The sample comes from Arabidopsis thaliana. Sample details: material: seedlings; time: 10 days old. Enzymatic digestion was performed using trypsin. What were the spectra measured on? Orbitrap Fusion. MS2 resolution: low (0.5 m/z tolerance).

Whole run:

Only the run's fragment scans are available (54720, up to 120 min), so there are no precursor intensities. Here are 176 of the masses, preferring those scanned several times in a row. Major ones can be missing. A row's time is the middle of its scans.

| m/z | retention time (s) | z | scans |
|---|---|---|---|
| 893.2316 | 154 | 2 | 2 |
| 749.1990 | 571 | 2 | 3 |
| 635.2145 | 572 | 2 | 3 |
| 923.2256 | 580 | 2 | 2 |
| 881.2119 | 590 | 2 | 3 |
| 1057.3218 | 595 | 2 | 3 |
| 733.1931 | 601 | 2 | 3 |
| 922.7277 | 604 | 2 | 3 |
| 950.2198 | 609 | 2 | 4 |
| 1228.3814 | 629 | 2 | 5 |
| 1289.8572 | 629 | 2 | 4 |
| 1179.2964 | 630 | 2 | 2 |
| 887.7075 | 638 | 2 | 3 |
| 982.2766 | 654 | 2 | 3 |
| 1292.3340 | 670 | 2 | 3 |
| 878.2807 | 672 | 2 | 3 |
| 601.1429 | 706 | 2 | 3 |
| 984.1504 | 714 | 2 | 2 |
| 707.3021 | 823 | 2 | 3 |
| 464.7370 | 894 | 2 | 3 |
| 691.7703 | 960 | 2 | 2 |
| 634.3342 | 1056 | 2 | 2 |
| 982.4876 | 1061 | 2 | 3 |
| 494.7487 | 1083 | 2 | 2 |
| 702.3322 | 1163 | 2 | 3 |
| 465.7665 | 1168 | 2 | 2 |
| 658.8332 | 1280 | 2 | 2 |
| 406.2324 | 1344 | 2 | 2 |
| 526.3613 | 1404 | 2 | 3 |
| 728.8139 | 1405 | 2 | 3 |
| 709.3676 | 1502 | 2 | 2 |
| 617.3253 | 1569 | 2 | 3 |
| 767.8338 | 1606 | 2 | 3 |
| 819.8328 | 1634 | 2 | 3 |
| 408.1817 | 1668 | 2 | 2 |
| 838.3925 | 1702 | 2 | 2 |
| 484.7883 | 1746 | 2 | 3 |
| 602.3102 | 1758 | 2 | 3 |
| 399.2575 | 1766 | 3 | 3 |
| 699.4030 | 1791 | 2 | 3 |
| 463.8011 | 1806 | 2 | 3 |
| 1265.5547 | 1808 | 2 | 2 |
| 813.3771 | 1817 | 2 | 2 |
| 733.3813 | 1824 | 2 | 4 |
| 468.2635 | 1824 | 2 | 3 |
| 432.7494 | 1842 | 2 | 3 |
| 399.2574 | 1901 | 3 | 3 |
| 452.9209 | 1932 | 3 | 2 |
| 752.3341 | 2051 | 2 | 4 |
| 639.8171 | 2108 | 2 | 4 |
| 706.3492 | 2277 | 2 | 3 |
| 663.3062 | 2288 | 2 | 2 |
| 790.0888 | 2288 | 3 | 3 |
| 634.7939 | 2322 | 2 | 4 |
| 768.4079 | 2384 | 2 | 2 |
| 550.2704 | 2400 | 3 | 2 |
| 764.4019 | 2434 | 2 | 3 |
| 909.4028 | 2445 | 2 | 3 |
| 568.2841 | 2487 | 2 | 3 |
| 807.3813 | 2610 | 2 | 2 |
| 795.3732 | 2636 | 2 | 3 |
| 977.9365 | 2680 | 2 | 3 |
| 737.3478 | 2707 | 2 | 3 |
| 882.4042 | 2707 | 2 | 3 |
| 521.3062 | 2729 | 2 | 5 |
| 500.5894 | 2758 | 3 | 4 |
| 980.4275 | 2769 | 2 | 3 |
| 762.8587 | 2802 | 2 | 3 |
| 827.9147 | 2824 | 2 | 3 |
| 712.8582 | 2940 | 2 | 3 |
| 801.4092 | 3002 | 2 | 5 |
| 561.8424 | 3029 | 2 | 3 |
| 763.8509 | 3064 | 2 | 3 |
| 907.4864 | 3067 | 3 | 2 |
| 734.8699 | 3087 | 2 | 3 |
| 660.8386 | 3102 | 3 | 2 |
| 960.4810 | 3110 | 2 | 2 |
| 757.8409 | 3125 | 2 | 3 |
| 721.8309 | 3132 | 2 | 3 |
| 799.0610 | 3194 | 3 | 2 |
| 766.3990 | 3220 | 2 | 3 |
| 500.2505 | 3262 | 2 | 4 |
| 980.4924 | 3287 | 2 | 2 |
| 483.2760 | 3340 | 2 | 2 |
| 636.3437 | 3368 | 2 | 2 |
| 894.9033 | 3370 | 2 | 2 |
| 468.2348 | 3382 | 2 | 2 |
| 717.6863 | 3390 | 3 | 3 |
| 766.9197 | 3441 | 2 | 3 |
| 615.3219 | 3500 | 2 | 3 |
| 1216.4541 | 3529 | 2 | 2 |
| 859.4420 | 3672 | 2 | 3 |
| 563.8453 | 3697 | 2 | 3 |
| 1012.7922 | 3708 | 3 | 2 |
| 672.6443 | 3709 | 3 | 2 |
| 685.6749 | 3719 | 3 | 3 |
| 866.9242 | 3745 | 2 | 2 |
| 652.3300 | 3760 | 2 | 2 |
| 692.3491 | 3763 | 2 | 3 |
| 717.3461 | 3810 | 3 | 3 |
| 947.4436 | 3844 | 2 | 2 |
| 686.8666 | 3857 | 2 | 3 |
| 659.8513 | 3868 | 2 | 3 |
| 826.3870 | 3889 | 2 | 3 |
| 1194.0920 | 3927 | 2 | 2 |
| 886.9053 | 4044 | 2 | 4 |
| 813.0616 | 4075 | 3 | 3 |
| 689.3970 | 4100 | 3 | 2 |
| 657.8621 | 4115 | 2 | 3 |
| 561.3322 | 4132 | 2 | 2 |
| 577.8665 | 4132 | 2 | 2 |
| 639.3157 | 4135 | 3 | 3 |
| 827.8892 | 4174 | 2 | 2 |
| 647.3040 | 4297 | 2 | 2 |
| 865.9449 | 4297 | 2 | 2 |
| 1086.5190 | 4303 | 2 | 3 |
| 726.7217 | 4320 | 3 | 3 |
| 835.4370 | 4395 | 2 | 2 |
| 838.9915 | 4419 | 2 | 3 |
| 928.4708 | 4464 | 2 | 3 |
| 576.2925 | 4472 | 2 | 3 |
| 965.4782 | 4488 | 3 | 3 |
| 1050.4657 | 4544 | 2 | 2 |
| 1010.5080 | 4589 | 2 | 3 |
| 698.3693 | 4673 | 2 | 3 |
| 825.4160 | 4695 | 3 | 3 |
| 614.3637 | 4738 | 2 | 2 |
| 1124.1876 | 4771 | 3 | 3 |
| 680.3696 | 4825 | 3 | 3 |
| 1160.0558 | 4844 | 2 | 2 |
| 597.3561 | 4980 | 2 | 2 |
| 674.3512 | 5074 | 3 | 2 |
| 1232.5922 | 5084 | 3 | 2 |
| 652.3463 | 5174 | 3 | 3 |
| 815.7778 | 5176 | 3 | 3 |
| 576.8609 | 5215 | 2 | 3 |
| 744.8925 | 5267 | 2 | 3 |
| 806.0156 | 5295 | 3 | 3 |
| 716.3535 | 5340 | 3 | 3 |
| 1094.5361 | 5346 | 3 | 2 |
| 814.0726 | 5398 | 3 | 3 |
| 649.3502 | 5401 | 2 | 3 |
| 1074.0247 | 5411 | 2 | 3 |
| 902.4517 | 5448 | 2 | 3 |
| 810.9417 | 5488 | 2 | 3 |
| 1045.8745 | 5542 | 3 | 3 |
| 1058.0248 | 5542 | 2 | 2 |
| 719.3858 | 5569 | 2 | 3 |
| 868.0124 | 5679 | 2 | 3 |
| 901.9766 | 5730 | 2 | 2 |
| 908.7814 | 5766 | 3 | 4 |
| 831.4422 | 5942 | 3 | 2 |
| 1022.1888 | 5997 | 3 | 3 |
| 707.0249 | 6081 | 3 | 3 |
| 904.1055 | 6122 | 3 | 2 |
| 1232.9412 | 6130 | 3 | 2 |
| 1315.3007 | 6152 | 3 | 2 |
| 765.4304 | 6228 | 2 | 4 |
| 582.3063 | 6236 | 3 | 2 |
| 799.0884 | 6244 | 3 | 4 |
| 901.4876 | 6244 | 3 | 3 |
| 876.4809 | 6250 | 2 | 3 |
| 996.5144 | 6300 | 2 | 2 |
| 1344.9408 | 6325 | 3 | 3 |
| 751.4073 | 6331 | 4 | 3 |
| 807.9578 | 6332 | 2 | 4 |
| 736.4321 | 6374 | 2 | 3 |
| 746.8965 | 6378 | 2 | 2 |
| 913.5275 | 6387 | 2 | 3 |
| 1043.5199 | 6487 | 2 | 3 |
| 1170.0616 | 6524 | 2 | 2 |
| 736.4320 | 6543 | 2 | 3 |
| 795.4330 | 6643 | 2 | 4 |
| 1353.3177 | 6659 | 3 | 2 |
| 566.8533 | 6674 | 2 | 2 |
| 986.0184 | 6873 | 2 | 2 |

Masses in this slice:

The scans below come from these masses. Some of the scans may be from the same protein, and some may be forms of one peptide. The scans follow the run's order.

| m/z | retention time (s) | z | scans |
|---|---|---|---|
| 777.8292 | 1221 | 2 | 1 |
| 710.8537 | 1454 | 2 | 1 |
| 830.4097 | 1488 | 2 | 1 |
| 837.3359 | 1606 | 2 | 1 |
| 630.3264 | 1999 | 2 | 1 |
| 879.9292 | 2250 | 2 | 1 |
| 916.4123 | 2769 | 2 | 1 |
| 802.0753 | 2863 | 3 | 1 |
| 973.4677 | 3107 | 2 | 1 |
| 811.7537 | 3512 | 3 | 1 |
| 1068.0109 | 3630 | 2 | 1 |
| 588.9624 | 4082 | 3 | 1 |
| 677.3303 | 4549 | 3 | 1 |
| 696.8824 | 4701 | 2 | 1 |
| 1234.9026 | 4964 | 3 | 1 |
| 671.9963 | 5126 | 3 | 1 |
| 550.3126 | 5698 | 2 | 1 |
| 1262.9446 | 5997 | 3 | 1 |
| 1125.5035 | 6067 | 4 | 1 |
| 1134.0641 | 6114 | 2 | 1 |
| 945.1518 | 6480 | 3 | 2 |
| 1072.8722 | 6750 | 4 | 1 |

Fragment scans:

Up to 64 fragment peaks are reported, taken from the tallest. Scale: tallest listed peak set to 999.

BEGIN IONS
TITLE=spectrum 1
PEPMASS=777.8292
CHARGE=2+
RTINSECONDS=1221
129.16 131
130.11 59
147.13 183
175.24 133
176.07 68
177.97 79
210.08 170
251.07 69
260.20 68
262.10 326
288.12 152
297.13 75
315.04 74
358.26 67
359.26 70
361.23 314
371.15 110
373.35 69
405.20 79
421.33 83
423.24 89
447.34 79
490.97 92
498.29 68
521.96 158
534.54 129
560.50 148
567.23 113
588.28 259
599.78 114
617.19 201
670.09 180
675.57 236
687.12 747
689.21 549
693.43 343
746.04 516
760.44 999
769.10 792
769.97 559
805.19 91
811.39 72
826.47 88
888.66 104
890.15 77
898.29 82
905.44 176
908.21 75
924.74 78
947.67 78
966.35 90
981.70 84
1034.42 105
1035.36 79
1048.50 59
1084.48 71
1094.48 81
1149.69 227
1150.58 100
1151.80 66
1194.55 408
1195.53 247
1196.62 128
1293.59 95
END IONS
Assignments: 129.16 [y(1)-H2O]; 147.13 [y(1)]; 260.20 [y(2)]; 262.10 [b(2)]; 361.23 [b(3)]; 405.20 [y(3)-H2O]; 423.24 [y(3)]; 560.50 [y(4)]; 769.10 [p-H2O++]; 905.44 [y(7)]; 1034.42 [y(8)]; 1035.36 [y(8) iso1]; 1194.55 [y(9)]; 1195.53 [y(9) iso1]; 1293.59 [y(10)]
Interpretation: M[Oxidation]NVC[Carbamidomethyl]EQC[Carbamidomethyl]GHYLK
Match probability: 0.99
Source protein: Acetyl-coenzyme A carboxylase carboxyl transferase subunit beta, chloroplastic (accD, P56765)

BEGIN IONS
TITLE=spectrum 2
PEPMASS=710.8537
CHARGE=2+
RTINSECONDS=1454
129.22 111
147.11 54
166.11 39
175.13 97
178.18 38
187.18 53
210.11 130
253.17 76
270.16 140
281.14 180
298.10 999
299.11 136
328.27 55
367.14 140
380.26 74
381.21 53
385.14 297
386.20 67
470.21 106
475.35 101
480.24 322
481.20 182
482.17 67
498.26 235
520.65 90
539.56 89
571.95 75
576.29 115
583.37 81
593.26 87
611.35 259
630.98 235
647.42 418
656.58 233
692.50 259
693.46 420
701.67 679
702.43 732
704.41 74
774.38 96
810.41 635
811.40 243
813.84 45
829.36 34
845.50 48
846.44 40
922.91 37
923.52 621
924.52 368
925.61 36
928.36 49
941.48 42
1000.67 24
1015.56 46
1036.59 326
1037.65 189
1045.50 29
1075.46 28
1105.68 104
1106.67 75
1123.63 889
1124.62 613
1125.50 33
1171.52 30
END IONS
Assignments: 175.13 [y(1)]; 270.16 [a(2)]; 281.14 [b(2)-NH3]; 298.10 [b(2)]; 367.14 [b(3)-H2O]; 385.14 [b(3)]; 386.20 [b(3) iso1]; 470.21 [a(4)]; 475.35 [y(5)]; 480.24 [b(4)-H2O]; 498.26 [b(4)]; 576.29 [y(6)]; 583.37 [a(5)]; 593.26 [b(5)-H2O]; 611.35 [b(5)]; 630.98 [y(12)++]; 647.42 [y(7)]; 701.67 [p-H2O++]; 774.38 [b(6)]; 810.41 [y(8)]; 811.40 [y(8) iso1]; 845.50 [b(7)]; 923.52 [y(9)]; 924.52 [y(9) iso1]; 928.36 [b(8)-H2O]; 1036.59 [y(10)]; 1037.65 [y(10) iso1]; 1105.68 [y(11)-H2O]; 1123.63 [y(11)]; 1124.62 [y(11) iso1]
Interpretation: C[Carbamidomethyl]HSIIYATGATAR
Match probability: 0.99
Source protein: NADPH-dependent thioredoxin reductase 3 (NTRC, O22229)

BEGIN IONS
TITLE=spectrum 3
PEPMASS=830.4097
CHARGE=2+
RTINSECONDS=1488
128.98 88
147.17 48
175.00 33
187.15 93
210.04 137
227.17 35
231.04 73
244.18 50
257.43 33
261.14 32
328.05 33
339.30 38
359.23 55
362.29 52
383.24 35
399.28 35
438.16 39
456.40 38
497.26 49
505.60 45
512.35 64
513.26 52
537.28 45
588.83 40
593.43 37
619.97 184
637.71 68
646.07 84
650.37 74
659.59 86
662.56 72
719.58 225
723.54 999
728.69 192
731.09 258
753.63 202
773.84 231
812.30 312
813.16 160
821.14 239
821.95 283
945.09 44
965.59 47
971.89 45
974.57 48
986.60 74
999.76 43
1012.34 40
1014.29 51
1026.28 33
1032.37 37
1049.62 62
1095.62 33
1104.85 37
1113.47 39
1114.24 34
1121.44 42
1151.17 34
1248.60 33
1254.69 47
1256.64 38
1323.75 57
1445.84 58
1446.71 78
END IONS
Assignments: 128.98 [y(1)-H2O]; 147.17 [y(1)]; 187.15 [a(2)]; 244.18 [y(2)-NH3]; 261.14 [y(2)]; 362.29 [y(3)]; 646.07 [y(5)]; 723.54 [y(12)++]; 773.84 [y(13)++]; 821.14 [p-H2O++]; 1014.29 [b(9)]; 1445.84 [y(12)]
Interpretation: LTPETATHYHFTNK
Match probability: 0.98
Source protein: transaldolase (At1g12230, F4IC59)

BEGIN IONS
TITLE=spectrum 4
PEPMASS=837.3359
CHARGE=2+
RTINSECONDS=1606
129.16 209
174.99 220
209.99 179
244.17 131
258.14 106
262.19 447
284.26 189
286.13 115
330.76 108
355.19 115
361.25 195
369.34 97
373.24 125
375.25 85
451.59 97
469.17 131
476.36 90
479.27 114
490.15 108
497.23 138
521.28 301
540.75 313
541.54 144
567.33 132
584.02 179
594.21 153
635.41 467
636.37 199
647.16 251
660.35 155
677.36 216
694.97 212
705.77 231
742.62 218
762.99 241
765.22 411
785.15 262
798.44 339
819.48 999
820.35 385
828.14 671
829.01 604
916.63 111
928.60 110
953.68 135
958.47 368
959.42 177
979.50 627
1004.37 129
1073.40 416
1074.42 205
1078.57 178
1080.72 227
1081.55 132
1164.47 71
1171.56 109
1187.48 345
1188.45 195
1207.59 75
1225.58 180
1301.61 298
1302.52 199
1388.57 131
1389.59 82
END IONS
Assignments: 174.99 [y(1)]; 244.17 [y(2)-H2O]; 258.14 [a(3)]; 262.19 [y(2)]; 286.13 [b(3)]; 355.19 [b(4)-H2O]; 361.25 [y(3)]; 373.24 [b(4)]; 469.17 [b(5)-H2O]; 521.28 [y(4)]; 594.21 [y(9)++]; 635.41 [y(5)]; 636.37 [y(5) iso1]; 694.97 [y(11)++]; 798.44 [y(6)]; 828.14 [p-H2O++]; 958.47 [y(7)]; 959.42 [y(7) iso1]; 1073.40 [y(8)]; 1074.42 [y(8) iso1]; 1187.48 [y(9)]; 1188.45 [y(9) iso1]; 1301.61 [y(10)]; 1302.52 [y(10) iso1]; 1388.57 [y(11)]; 1389.59 [y(11) iso1]
Interpretation: GDLSNNDC[Carbamidomethyl]YNC[Carbamidomethyl]VSR
Match probability: 0.99
Source protein: Plasmodesmata-located protein 3 (PDLP3, O22784)

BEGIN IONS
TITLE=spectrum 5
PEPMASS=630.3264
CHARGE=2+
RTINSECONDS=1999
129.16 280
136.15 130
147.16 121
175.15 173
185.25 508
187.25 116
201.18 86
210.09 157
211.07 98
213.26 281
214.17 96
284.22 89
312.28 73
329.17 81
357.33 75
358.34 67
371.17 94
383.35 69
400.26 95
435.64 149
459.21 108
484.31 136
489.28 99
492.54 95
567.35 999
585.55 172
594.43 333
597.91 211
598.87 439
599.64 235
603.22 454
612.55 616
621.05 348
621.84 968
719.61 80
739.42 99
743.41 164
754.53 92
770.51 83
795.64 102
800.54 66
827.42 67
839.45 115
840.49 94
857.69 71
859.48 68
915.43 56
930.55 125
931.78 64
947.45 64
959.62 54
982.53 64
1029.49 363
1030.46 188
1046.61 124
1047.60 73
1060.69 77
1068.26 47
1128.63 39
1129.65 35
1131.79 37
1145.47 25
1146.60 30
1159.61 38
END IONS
Assignments: -
Interpretation: none found

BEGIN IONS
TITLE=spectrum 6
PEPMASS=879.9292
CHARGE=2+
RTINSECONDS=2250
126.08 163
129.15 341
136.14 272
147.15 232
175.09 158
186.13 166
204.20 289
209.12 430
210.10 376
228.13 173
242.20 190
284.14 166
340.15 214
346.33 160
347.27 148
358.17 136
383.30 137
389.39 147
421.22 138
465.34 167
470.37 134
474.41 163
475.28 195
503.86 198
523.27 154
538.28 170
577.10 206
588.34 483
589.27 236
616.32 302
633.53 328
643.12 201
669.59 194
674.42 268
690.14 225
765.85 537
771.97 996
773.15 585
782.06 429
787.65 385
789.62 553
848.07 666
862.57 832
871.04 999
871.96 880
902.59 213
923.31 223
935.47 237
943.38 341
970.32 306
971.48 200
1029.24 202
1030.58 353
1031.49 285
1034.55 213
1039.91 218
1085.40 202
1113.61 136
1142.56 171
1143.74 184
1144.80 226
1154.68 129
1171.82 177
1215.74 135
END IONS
Assignments: 129.15 [y(1)-H2O]; 147.15 [y(1)]; 209.12 [b(2)]; 340.15 [b(3)]; 346.33 [y(3)]; 616.32 [b(5)]; 674.42 [y(7)]; 789.62 [y(8)]; 871.04 [p-H2O++]; 902.59 [y(9)]; 1030.58 [y(10)]; 1031.49 [y(10) iso1]; 1085.40 [b(9)]; 1142.56 [b(10)]; 1143.74 [y(11)]
Interpretation: AHMM[Oxidation]EIQIN[Deamidated]GGTIAQK
Match probability: 0.95
Source protein: Large ribosomal subunit protein uL3z (ARP1, P17094)

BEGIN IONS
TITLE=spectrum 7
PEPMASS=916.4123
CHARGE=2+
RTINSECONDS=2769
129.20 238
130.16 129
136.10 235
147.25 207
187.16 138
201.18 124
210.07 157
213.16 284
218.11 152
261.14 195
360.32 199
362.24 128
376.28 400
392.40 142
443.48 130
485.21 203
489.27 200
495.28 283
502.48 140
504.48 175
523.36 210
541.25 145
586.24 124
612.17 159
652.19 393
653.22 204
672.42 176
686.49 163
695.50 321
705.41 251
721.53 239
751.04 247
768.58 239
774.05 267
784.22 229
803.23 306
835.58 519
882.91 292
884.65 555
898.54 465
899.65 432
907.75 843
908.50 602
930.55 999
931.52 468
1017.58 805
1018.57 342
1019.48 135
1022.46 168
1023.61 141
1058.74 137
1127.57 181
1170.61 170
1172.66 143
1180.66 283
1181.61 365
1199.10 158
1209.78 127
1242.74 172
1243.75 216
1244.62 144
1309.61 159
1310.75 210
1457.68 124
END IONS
Assignments: 129.20 [y(1)-H2O]; 147.25 [y(1)]; 201.18 [y(2)-NH3]; 218.11 [y(2)]; 261.14 [b(2)]; 376.28 [y(4)]; 495.28 [a(4)]; 504.48 [y(6)]; 523.36 [b(4)]; 652.19 [b(5)]; 653.22 [b(5) iso1]; 705.41 [y(9)]; 907.75 [p-H2O++]; 930.55 [y(11)]; 931.52 [y(11) iso1]; 1017.58 [y(12)]; 1018.57 [y(12) iso1]; 1127.57 [b(9)]; 1180.66 [y(13)]; 1309.61 [y(14)]
Interpretation: YPDFEYSPQGGSGAGTAK
Match probability: 0.99
Source protein: a variant or close relative of Uncharacterized protein (At5g62140, A0A654GDA3)

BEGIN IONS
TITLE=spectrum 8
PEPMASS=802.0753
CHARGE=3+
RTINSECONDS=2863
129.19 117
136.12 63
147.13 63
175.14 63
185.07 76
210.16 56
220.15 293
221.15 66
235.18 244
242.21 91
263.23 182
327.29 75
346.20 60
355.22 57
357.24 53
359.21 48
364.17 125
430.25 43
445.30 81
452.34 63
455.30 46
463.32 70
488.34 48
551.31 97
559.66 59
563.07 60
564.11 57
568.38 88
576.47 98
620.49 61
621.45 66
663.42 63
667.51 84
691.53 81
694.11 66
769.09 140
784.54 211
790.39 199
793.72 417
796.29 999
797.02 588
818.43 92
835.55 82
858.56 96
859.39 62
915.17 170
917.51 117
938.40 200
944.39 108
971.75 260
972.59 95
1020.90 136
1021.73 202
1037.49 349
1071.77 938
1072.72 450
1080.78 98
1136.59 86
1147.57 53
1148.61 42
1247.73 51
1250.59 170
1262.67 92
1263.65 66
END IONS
Assignments: 175.14 [y(1)]; 235.18 [a(2)]; 263.23 [b(2)]; 346.20 [b(3)-H2O]; 364.17 [b(3)]; 445.30 [b(4)-H2O]; 463.32 [b(4)]; 488.34 [y(4)]; 576.47 [b(5)]; 620.49 [b(11)-H2O++]; 691.53 [y(12)-H2O++]; 694.11 [b(12)++]; 793.72 [b(14)++]; 796.29 [p-H2O+++]; 818.43 [y(7)]; 835.55 [b(15)-H2O++]; 858.56 [y(15)++]; 915.17 [y(16)++]; 917.51 [y(8)]; 971.75 [y(17)++]; 1020.90 [y(18)++]; 1071.77 [y(19)++]; 1147.57 [y(10)]; 1148.61 [y(10) iso1]; 1262.67 [y(11)]; 1263.65 [y(11) iso1]
Interpretation: [Delta:H(2)C(2)]-VHTVLISTQHDETVTNDEIAR
Match probability: 0.75
Source protein: S-adenosylmethionine synthase 1 (SAM1, P23686) (or a close relative), if the peptide is right

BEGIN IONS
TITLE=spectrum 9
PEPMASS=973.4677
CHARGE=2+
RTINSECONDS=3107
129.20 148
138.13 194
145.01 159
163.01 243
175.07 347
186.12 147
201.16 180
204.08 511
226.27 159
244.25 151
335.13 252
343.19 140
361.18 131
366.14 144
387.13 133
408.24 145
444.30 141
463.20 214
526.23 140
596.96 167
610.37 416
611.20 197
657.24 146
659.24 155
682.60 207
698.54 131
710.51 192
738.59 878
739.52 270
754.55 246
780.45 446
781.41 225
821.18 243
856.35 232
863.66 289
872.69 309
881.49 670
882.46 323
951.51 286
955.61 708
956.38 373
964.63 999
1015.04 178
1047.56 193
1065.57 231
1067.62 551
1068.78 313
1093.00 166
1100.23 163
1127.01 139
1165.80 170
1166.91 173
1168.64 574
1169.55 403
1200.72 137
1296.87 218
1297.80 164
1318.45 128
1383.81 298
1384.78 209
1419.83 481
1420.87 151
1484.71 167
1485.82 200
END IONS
Assignments: 175.07 [a(2) or y(1)]; 335.13 [y(2)]; 343.19 [b(4)-H2O]; 361.18 [b(4)]; 444.30 [b(5)-H2O]; 463.20 [y(3)]; 610.37 [y(4)]; 611.20 [y(4) iso1]; 780.45 [y(6)]; 781.41 [y(6) iso1]; 872.69 [y(16)++]; 881.49 [y(7)]; 882.46 [y(7) iso1]; 964.63 [p-H2O++]; 1047.56 [b(11)-H2O]; 1065.57 [b(11)]; 1067.62 [y(9)]; 1068.78 [y(9) iso1]; 1168.64 [y(10)]; 1169.55 [y(10) iso1]; 1383.81 [y(12)]; 1384.78 [y(12) iso1]; 1484.71 [y(13)]
Interpretation: TTTGTTSQTSVTGLFQC[Carbamidomethyl]R
Match probability: 0.99
Source protein: Plasmodesmata-located protein 3 (PDLP3, O22784)

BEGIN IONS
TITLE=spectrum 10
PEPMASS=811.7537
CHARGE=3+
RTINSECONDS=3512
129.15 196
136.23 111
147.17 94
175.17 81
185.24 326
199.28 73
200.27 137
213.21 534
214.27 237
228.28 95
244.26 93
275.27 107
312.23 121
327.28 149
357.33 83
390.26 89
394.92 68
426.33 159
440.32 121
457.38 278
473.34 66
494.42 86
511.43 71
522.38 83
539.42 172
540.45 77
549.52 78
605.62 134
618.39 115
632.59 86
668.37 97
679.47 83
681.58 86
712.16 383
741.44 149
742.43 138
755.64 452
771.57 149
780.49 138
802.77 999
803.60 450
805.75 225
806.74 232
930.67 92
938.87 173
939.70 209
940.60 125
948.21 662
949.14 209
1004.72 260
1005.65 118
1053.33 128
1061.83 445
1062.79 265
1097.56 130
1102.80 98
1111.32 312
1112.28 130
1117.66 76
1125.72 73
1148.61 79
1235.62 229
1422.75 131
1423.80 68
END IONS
Assignments: 129.15 [y(1)-H2O]; 147.17 [y(1)]; 185.24 [a(2)]; 213.21 [b(2)]; 312.23 [b(3)]; 426.33 [b(4)]; 511.43 [a(5)]; 522.38 [b(5)-NH3]; 539.42 [b(5)]; 540.45 [b(5) iso1]; 549.52 [y(10)++]; 632.59 [y(17)+++]; 668.37 [b(6)]; 712.16 [y(13)++]; 741.44 [y(20)+++]; 755.64 [y(14)++]; 948.21 [y(17)++]; 1004.72 [y(18)++]; 1061.83 [y(19)++]; 1097.56 [y(10)]; 1111.32 [y(20)++]; 1422.75 [y(13)]; 1423.80 [y(13) iso1]
Interpretation: VLVNIEQQSPDIAQGVHGH[Oxidation]FTK
Match probability: 0.50
Runners-up: VLVNIEQQSPDIAQGVH[Oxidation]GHFTK - 0.20
The fragments leave the site open.
Source protein: S-adenosylmethionine synthase 1 (SAM1, P23686) (or a close relative), if the peptide is right

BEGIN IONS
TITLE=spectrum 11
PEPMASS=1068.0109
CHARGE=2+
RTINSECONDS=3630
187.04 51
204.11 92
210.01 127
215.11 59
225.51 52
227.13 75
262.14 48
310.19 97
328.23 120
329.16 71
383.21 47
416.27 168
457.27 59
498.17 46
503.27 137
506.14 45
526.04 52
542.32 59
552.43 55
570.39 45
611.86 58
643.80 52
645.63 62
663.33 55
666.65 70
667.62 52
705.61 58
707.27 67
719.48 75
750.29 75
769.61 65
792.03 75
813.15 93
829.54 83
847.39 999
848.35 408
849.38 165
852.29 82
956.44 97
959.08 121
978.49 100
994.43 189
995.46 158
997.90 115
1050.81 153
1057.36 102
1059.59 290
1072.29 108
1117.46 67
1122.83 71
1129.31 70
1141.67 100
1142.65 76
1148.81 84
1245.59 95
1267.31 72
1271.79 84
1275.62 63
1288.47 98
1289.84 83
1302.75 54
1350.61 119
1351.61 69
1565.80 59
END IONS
Assignments: 187.04 [y(2)-NH3]; 204.11 [y(2)]; 227.13 [b(2)]; 310.19 [b(3)-H2O]; 328.23 [b(3)]; 416.27 [y(4)]; 503.27 [y(5)]; 542.32 [a(5)]; 552.43 [b(5)-H2O]; 570.39 [b(5)]; 663.33 [y(6)]; 750.29 [y(7)]; 847.39 [y(8)]; 848.35 [y(8) iso1]; 956.44 [b(9)]; 994.43 [y(9)]; 1141.67 [b(11)]; 1142.65 [b(11) iso1]; 1275.62 [y(12)-H2O]; 1350.61 [y(13)]; 1351.61 [y(13) iso1]; 1565.80 [y(15)]
Interpretation: ILTLENTGNNAFPSC[Carbamidomethyl]SPDGK
Match probability: 0.99
Source protein: hypothetical protein (AT9943_LOCUS14584, A0A7G2F0P1)

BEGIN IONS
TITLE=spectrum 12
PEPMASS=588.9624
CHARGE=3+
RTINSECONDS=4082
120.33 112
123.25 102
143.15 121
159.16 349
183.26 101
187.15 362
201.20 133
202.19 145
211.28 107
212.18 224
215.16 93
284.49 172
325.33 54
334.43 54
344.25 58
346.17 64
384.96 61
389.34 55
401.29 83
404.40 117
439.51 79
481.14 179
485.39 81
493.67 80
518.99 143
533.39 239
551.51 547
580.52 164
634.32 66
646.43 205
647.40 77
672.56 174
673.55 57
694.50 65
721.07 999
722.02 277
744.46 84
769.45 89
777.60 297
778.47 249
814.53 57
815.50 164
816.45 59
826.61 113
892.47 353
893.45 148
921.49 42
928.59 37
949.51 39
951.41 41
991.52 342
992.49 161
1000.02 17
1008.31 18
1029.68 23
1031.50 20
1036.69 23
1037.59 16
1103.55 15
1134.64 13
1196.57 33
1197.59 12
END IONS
Assignments: 120.33 [imm(F)]; 183.26 [a(2)]; 211.28 [b(2)]; 325.33 [b(3)]; 404.40 [y(6)++ or b(4)-H2O]; 481.14 [y(11)+++]; 518.99 [y(8)++]; 551.51 [y(13)+++]; 672.56 [y(10)++]; 694.50 [y(5)]; 721.07 [y(11)++]; 826.61 [y(13)++]; 921.49 [y(7)]; 1036.69 [y(8)]; 1037.59 [y(8) iso1]; 1196.57 [y(9)]; 1197.59 [y(9) iso1]
Interpretation: LPNPFC[Carbamidomethyl]DNLKDLYR
Match probability: 0.99
Source protein: Protein RISC-INTERACTING CLEARING 3'-5' EXORIBONUCLEASE 1 (RICE1, Q9SF21)

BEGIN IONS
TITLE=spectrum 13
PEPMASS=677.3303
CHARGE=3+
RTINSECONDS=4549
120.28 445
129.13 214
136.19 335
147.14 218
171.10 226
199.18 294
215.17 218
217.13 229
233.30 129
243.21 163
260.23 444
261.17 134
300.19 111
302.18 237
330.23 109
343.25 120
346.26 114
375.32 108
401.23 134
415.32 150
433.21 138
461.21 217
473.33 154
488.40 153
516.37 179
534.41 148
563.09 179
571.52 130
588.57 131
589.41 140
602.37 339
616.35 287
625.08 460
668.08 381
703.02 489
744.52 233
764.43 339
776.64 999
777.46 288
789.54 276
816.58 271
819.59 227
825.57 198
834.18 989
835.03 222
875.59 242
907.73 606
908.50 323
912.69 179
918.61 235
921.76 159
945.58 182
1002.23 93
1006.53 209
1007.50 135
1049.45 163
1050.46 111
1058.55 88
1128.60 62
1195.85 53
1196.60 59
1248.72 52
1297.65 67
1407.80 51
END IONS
Assignments: 120.28 [imm(F)]; 129.13 [y(1)-H2O]; 147.14 [y(1)]; 199.18 [b(2)-H2O]; 217.13 [b(2)]; 243.21 [y(2)-NH3]; 260.23 [y(2)]; 346.26 [b(3)-H2O]; 375.32 [y(3)]; 461.21 [b(4)-H2O]; 473.33 [y(8)-H2O++]; 488.40 [y(4)]; 534.41 [b(9)++]; 602.37 [y(5)]; 625.08 [y(11)++]; 703.02 [y(12)++]; 764.43 [b(6)-H2O]; 776.64 [y(13)++]; 816.58 [y(7)]; 819.59 [b(14)-H2O++]; 834.18 [y(14)++]; 907.73 [y(15)++]; 1049.45 [b(9)-H2O]; 1050.46 [b(9)-H2O iso1]; 1196.60 [b(10)-H2O]; 1248.72 [y(11)]; 1297.65 [b(11)-H2O]
Interpretation: ESFDFRPGMM[Oxidation]TINLDLK
Match probability: 0.98
Source protein: S-adenosylmethionine synthase 1 (SAM1, P23686)

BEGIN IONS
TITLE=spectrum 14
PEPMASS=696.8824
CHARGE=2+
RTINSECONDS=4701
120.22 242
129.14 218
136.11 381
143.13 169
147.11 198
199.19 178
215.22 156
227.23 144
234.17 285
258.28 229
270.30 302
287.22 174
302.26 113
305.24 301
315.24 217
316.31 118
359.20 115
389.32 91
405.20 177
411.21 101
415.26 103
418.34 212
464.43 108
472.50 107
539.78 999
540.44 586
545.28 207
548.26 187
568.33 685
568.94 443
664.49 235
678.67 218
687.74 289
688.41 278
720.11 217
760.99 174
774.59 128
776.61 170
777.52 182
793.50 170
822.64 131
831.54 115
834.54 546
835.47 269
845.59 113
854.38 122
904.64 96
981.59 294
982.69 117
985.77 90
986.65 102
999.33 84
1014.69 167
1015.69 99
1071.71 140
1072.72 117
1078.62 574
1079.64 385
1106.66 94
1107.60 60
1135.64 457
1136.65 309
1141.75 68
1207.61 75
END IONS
Assignments: 120.22 [imm(F)]; 129.14 [y(1)-H2O]; 147.11 [y(1)]; 234.17 [y(2)]; 258.28 [b(3)]; 287.22 [a(4) or y(3)-H2O]; 305.24 [y(3)]; 315.24 [b(4)]; 389.32 [y(7)++]; 418.34 [y(4)]; 539.78 [y(10)++]; 568.33 [y(11)++]; 664.49 [y(6)]; 777.52 [y(7)]; 834.54 [y(8)]; 835.47 [y(8) iso1]; 981.59 [y(9)]; 982.69 [y(9) iso1]; 1078.62 [y(10)]; 1079.64 [y(10) iso1]; 1135.64 [y(11)]; 1136.65 [y(11) iso1]; 1141.75 [b(12)-H2O]
Interpretation: SGLGPFGLM[Oxidation]VLASK
Match probability: 0.99
Source protein: Beta-fructofuranosidase, insoluble isoenzyme CWINV1 (CWINV1, Q43866) (or a close relative)

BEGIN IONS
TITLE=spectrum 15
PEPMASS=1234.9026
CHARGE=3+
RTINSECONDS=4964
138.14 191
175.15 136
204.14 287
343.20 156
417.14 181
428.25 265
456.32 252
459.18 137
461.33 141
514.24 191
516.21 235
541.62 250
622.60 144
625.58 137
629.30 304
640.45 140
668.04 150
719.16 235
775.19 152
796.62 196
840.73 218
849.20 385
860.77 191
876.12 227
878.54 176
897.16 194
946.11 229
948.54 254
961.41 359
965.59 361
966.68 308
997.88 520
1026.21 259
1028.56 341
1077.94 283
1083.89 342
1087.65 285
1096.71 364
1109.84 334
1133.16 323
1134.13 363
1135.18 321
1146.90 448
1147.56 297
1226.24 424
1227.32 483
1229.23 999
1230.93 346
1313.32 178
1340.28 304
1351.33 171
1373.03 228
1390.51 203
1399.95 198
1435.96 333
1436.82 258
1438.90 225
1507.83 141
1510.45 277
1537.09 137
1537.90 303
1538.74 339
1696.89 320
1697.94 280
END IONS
Assignments: 514.24 [y(5)-NH3]; 516.21 [b(4)]; 629.30 [b(5)]; 948.54 [y(9)-NH3]; 961.41 [b(18)++]; 965.59 [y(9)]; 1083.89 [b(20)++]; 1096.71 [y(10)]; 1134.13 [b(21)++]; 1226.24 [y(22)++]; 1435.96 [y(13)]; 1436.82 [y(13) iso1]; 1537.09 [y(14) or y(29)++]
Interpretation: C[Carbamidomethyl]PEEIGAGDQGHMFGYATDETPELMPLSHVLATK at M+1
Match probability: 0.70
Source protein: S-adenosylmethionine synthase 1 (SAM1, P23686), if the peptide is right

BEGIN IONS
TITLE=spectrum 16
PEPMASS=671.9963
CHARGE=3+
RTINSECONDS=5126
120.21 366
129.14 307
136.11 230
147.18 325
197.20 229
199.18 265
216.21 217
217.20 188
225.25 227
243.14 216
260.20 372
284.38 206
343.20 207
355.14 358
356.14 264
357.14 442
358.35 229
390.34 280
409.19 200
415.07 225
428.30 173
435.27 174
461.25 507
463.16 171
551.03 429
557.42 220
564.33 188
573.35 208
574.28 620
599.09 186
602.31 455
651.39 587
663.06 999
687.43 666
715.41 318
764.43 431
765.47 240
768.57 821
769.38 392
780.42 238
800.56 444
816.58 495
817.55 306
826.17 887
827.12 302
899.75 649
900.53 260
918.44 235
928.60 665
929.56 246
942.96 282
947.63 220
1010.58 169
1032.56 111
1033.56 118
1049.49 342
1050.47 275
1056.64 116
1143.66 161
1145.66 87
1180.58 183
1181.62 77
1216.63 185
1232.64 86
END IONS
Against scan 13, this peptide measures about 16.00 Da lighter. The peaks in common include that scan's y(1), y(2), y(5) and y(7). Moved by the same mass, divided by the ion's charge: scan 13's y(11) to 1232.64, y(13)++ to 768.57, y(14)++ to 826.17, y(15)++ to 899.75.
Assignments: 120.21 [imm(F)]; 129.14 [y(1)-H2O]; 147.18 [y(1)]; 243.14 [y(2)-NH3]; 260.20 [y(2)]; 551.03 [y(14)+++]; 602.31 [y(5)]; 715.41 [y(6)]; 768.57 [y(13)++]; 816.58 [y(7)]; 817.55 [y(7) iso1]; 826.17 [y(14)++]; 899.75 [y(15)++]; 918.44 [b(8)-H2O]; 942.96 [y(16)++]; 947.63 [y(8)]; 1049.49 [b(9)-H2O]; 1050.47 [b(9)-H2O iso1]; 1232.64 [y(11)]
Interpretation: ESFDFRPGMMTINLDLK
Match probability: 0.99
Source protein: S-adenosylmethionine synthase 1 (SAM1, P23686)

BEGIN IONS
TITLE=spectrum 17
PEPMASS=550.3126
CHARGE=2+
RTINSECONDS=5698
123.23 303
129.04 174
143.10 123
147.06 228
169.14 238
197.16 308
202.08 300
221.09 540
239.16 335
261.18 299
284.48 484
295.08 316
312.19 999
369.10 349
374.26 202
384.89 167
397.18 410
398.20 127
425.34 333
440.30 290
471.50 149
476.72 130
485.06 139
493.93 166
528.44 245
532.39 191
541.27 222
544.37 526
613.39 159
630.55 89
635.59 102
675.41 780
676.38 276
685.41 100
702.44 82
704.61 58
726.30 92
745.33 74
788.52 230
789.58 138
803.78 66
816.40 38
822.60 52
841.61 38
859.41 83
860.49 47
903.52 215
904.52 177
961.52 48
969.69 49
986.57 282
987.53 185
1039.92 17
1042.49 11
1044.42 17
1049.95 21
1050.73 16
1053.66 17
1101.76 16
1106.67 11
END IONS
Assignments: -
Interpretation: not identified

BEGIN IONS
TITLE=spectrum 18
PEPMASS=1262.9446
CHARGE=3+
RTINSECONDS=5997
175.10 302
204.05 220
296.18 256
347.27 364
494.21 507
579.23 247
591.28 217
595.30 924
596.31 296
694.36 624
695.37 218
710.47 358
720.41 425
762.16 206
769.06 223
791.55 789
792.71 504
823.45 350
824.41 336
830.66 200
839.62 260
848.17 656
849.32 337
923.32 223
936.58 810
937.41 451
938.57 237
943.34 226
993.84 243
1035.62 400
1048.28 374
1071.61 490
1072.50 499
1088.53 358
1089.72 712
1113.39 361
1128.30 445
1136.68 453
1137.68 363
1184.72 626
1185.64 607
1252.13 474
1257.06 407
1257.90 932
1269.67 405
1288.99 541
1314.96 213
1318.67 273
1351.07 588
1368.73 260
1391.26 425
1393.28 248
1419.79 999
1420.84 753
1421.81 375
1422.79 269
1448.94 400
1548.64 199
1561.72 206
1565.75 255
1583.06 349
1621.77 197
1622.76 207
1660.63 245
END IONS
Assignments: 175.10 [y(1)]; 347.27 [y(3)]; 494.21 [y(4)]; 595.30 [y(5)]; 596.31 [y(5) iso1]; 694.36 [y(6)]; 695.37 [y(6) iso1]; 710.47 [y(13)++]; 791.55 [b(16)++]; 823.45 [y(7)]; 848.17 [b(17)++]; 936.58 [y(8)]; 937.41 [y(8) iso1]; 1035.62 [y(9)]; 1088.53 [b(11)]; 1136.68 [y(10)]; 1137.68 [y(10) iso1]; 1184.72 [b(23)++]; 1257.06 [p-H2O+++]; 1269.67 [b(13)-NH3]; 1419.79 [y(13)]; 1420.84 [y(13) iso1]; 1621.77 [y(15)]; 1622.76 [y(15) iso1]
Interpretation: QEGSAADSDKVPTPVVIIDQDSDPDATVLEVTFGDR
Match probability: 0.90
Source protein: ACT domain-containing protein ACR11 (ACR11, Q9FZ47)

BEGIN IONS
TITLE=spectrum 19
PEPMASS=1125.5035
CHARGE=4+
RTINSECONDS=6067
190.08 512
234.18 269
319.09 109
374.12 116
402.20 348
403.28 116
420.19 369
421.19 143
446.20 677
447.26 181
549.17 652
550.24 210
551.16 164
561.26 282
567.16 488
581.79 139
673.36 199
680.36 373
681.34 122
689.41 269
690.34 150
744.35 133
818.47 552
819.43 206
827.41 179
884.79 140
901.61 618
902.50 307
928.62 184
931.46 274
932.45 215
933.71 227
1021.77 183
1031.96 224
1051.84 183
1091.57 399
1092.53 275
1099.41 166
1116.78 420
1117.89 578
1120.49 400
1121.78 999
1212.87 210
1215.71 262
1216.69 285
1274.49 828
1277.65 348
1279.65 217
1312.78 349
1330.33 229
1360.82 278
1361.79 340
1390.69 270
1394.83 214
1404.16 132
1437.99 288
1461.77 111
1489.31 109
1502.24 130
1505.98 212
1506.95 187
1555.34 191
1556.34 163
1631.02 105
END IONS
Assignments: 190.08 [b(1)]; 234.18 [y(2)]; 319.09 [b(2)]; 402.20 [b(3)-H2O]; 403.28 [b(3)-H2O iso1]; 420.19 [b(3)]; 421.19 [b(3) iso1]; 446.20 [y(4)]; 447.26 [y(4) iso1]; 549.17 [b(4)-H2O]; 550.24 [b(4)-H2O iso1]; 561.26 [y(5)]; 567.16 [b(4)]; 581.79 [y(10)++]; 680.36 [b(5)]; 681.34 [b(5) iso1]; 689.41 [y(6)]; 690.34 [y(6) iso1]; 818.47 [y(7)]; 819.43 [y(7) iso1]; 827.41 [b(6)]; 931.46 [y(8)]; 1091.57 [y(9)]; 1092.53 [y(9) iso1]; 1277.65 [y(11)]; 1312.78 [b(22)++]; 1390.69 [y(12)]; 1505.98 [b(26)++]; 1555.34 [b(27)++]
Interpretation: [Acetyl]-M[Oxidation]ETFLFTSESVNEGHPDKLC[Carbamidomethyl]DQISDAVLDAC[Carbamidomethyl]LEQDPDSK
Match probability: 0.99
Source protein: S-adenosylmethionine synthase 1 (SAM1, P23686) (or a close relative)

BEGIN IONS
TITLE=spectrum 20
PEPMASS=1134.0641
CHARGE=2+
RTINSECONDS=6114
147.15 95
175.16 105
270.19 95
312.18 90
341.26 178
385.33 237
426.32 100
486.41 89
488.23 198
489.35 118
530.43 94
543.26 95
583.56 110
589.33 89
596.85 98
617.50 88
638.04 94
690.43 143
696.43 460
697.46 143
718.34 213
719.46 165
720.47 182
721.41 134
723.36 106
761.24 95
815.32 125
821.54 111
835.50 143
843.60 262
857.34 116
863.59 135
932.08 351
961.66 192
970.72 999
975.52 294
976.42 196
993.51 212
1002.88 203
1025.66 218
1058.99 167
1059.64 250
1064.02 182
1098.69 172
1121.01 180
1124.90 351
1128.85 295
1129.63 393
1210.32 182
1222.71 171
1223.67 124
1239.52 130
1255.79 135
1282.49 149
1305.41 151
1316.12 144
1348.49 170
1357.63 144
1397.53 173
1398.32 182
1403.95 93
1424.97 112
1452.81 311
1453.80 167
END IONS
Assignments: 175.16 [y(1)]; 270.19 [y(2)-H2O]; 385.33 [y(3)]; 486.41 [y(4)]; 530.43 [y(9)++]; 696.43 [y(6)]; 697.46 [y(6) iso1]; 815.32 [b(7)]; 843.60 [y(7)]; 970.72 [y(16)++]; 1059.64 [y(9)]; 1124.90 [p-H2O++]; 1222.71 [y(10)]; 1223.67 [y(10) iso1]; 1452.81 [y(12)]; 1453.80 [y(12) iso1]
Interpretation: VDIPENFTEYTDFPITPIR
Match probability: 0.99
Source protein: hypothetical protein (AT9943_LOCUS14584, A0A7G2F0P1)

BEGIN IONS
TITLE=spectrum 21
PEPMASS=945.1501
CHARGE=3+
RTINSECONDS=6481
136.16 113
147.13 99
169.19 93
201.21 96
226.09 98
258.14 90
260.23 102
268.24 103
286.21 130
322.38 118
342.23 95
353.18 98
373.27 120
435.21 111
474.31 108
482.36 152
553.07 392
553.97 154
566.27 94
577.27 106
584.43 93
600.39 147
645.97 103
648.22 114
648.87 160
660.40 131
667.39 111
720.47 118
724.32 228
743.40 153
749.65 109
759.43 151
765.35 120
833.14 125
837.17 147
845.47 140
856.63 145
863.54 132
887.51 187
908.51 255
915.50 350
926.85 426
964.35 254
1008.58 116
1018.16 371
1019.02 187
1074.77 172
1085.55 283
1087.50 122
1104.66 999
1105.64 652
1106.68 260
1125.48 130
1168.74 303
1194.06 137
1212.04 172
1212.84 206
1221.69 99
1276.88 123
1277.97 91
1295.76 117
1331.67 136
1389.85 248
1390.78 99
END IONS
Assignments: 260.23 [b(3)]; 373.27 [b(4)]; 474.31 [b(5)]; 553.07 [y(10)++]; 660.40 [b(7)]; 667.39 [y(5)]; 724.32 [y(6)]; 759.43 [b(8)]; 856.63 [b(18)-H2O++]; 887.51 [b(9)]; 908.51 [y(8)]; 1087.50 [y(21)++ or y(10)-NH3]; 1104.66 [y(10)]; 1105.64 [y(10) iso1]; 1331.67 [b(14)]; 1389.85 [y(13)]; 1390.78 [y(13) iso1]
Interpretation: TTGLTDAVQTGTGQLN[Deamidated]GIPVALGVMDFR
Match probability: 0.80
Source protein: Acetyl-coenzyme A carboxylase carboxyl transferase subunit beta, chloroplastic (accD, P56765), if the peptide is right

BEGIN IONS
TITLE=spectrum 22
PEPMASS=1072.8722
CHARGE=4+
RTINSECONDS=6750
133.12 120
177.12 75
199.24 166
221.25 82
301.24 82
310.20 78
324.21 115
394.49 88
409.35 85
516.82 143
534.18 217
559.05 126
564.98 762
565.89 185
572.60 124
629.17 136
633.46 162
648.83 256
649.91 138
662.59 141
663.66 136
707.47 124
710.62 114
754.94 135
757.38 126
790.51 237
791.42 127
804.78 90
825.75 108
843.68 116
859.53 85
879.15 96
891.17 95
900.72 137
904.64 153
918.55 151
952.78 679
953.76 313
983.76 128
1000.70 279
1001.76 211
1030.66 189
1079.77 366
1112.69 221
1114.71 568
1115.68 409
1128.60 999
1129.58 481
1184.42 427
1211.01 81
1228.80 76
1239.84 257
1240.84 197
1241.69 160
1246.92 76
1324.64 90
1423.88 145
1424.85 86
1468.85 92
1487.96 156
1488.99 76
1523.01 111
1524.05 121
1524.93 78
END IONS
Assignments: -
Interpretation: unassigned

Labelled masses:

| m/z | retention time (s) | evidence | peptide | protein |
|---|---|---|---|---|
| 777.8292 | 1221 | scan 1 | M[Oxidation]NVC[Carbamidomethyl]EQC[Carbamidomethyl]GHYLK | accD |
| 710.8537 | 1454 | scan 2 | C[Carbamidomethyl]HSIIYATGATAR | NTRC |
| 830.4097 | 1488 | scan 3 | LTPETATHYHFTNK | transaldolase (F4IC59) |
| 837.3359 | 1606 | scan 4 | GDLSNNDC[Carbamidomethyl]YNC[Carbamidomethyl]VSR | PDLP3 |
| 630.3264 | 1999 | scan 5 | not assigned | - |
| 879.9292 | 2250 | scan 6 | AHMM[Oxidation]EIQIN[Deamidated]GGTIAQK | ARP1 |
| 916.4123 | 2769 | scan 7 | YPDFEYSPQGGSGAGTAK | a variant or close relative of Uncharacterized protein (A0A654GDA3) |
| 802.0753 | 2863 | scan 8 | [Delta:H(2)C(2)]-VHTVLISTQHDETVTNDEIAR (uncertain) | SAM1 (or a close relative), if the peptide is right |
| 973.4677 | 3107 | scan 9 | TTTGTTSQTSVTGLFQC[Carbamidomethyl]R | PDLP3 |
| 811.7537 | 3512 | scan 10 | VLVNIEQQSPDIAQGVHGH[Oxidation]FTK (uncertain) | SAM1 (or a close relative), if the peptide is right |
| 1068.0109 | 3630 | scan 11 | ILTLENTGNNAFPSC[Carbamidomethyl]SPDGK | hypothetical protein (A0A7G2F0P1) |
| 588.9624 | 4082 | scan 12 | LPNPFC[Carbamidomethyl]DNLKDLYR | RICE1 |
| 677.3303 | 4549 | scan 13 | ESFDFRPGMM[Oxidation]TINLDLK | SAM1 |
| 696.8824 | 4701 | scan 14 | SGLGPFGLM[Oxidation]VLASK | CWINV1 (or a close relative) |
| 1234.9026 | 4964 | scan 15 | C[Carbamidomethyl]PEEIGAGDQGHMFGYATDETPELMPLSHVLATK at M+1 (uncertain) | SAM1, if the peptide is right |
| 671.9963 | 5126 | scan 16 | ESFDFRPGMMTINLDLK | SAM1 |
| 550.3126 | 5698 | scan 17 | not assigned | - |
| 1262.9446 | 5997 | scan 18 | QEGSAADSDKVPTPVVIIDQDSDPDATVLEVTFGDR | ACR11 |
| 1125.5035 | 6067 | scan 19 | [Acetyl]-M[Oxidation]ETFLFTSESVNEGHPDKLC[Carbamidomethyl]DQISDAVLDAC[Carbamidomethyl]LEQDPDSK | SAM1 (or a close relative) |
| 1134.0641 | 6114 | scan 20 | VDIPENFTEYTDFPITPIR | hypothetical protein (A0A7G2F0P1) |
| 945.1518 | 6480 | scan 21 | TTGLTDAVQTGTGQLN[Deamidated]GIPVALGVMDFR (uncertain) | accD, if the peptide is right |
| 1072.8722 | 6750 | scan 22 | not assigned | - |

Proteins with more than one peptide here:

- Scans 4 and 9: 2 peptides of Plasmodesmata-located protein 3 (PDLP3, O22784). These scans cover residues 76-107 of its 304 residues.
- Scans 11 and 20: 2 peptides of hypothetical protein (AT9943_LOCUS14584, A0A7G2F0P1). These scans cover residues 219-237 and 438-457 of its 1947 residues.
- Scans 13, 16 and 19: 2 peptides of S-adenosylmethionine synthase 1 (SAM1, P23686). These scans cover residues 1-39 and 339-355 of its 393 residues. 1 of the peptides could also come from a close relative. Scans 8, 10 and 15 may belong here too.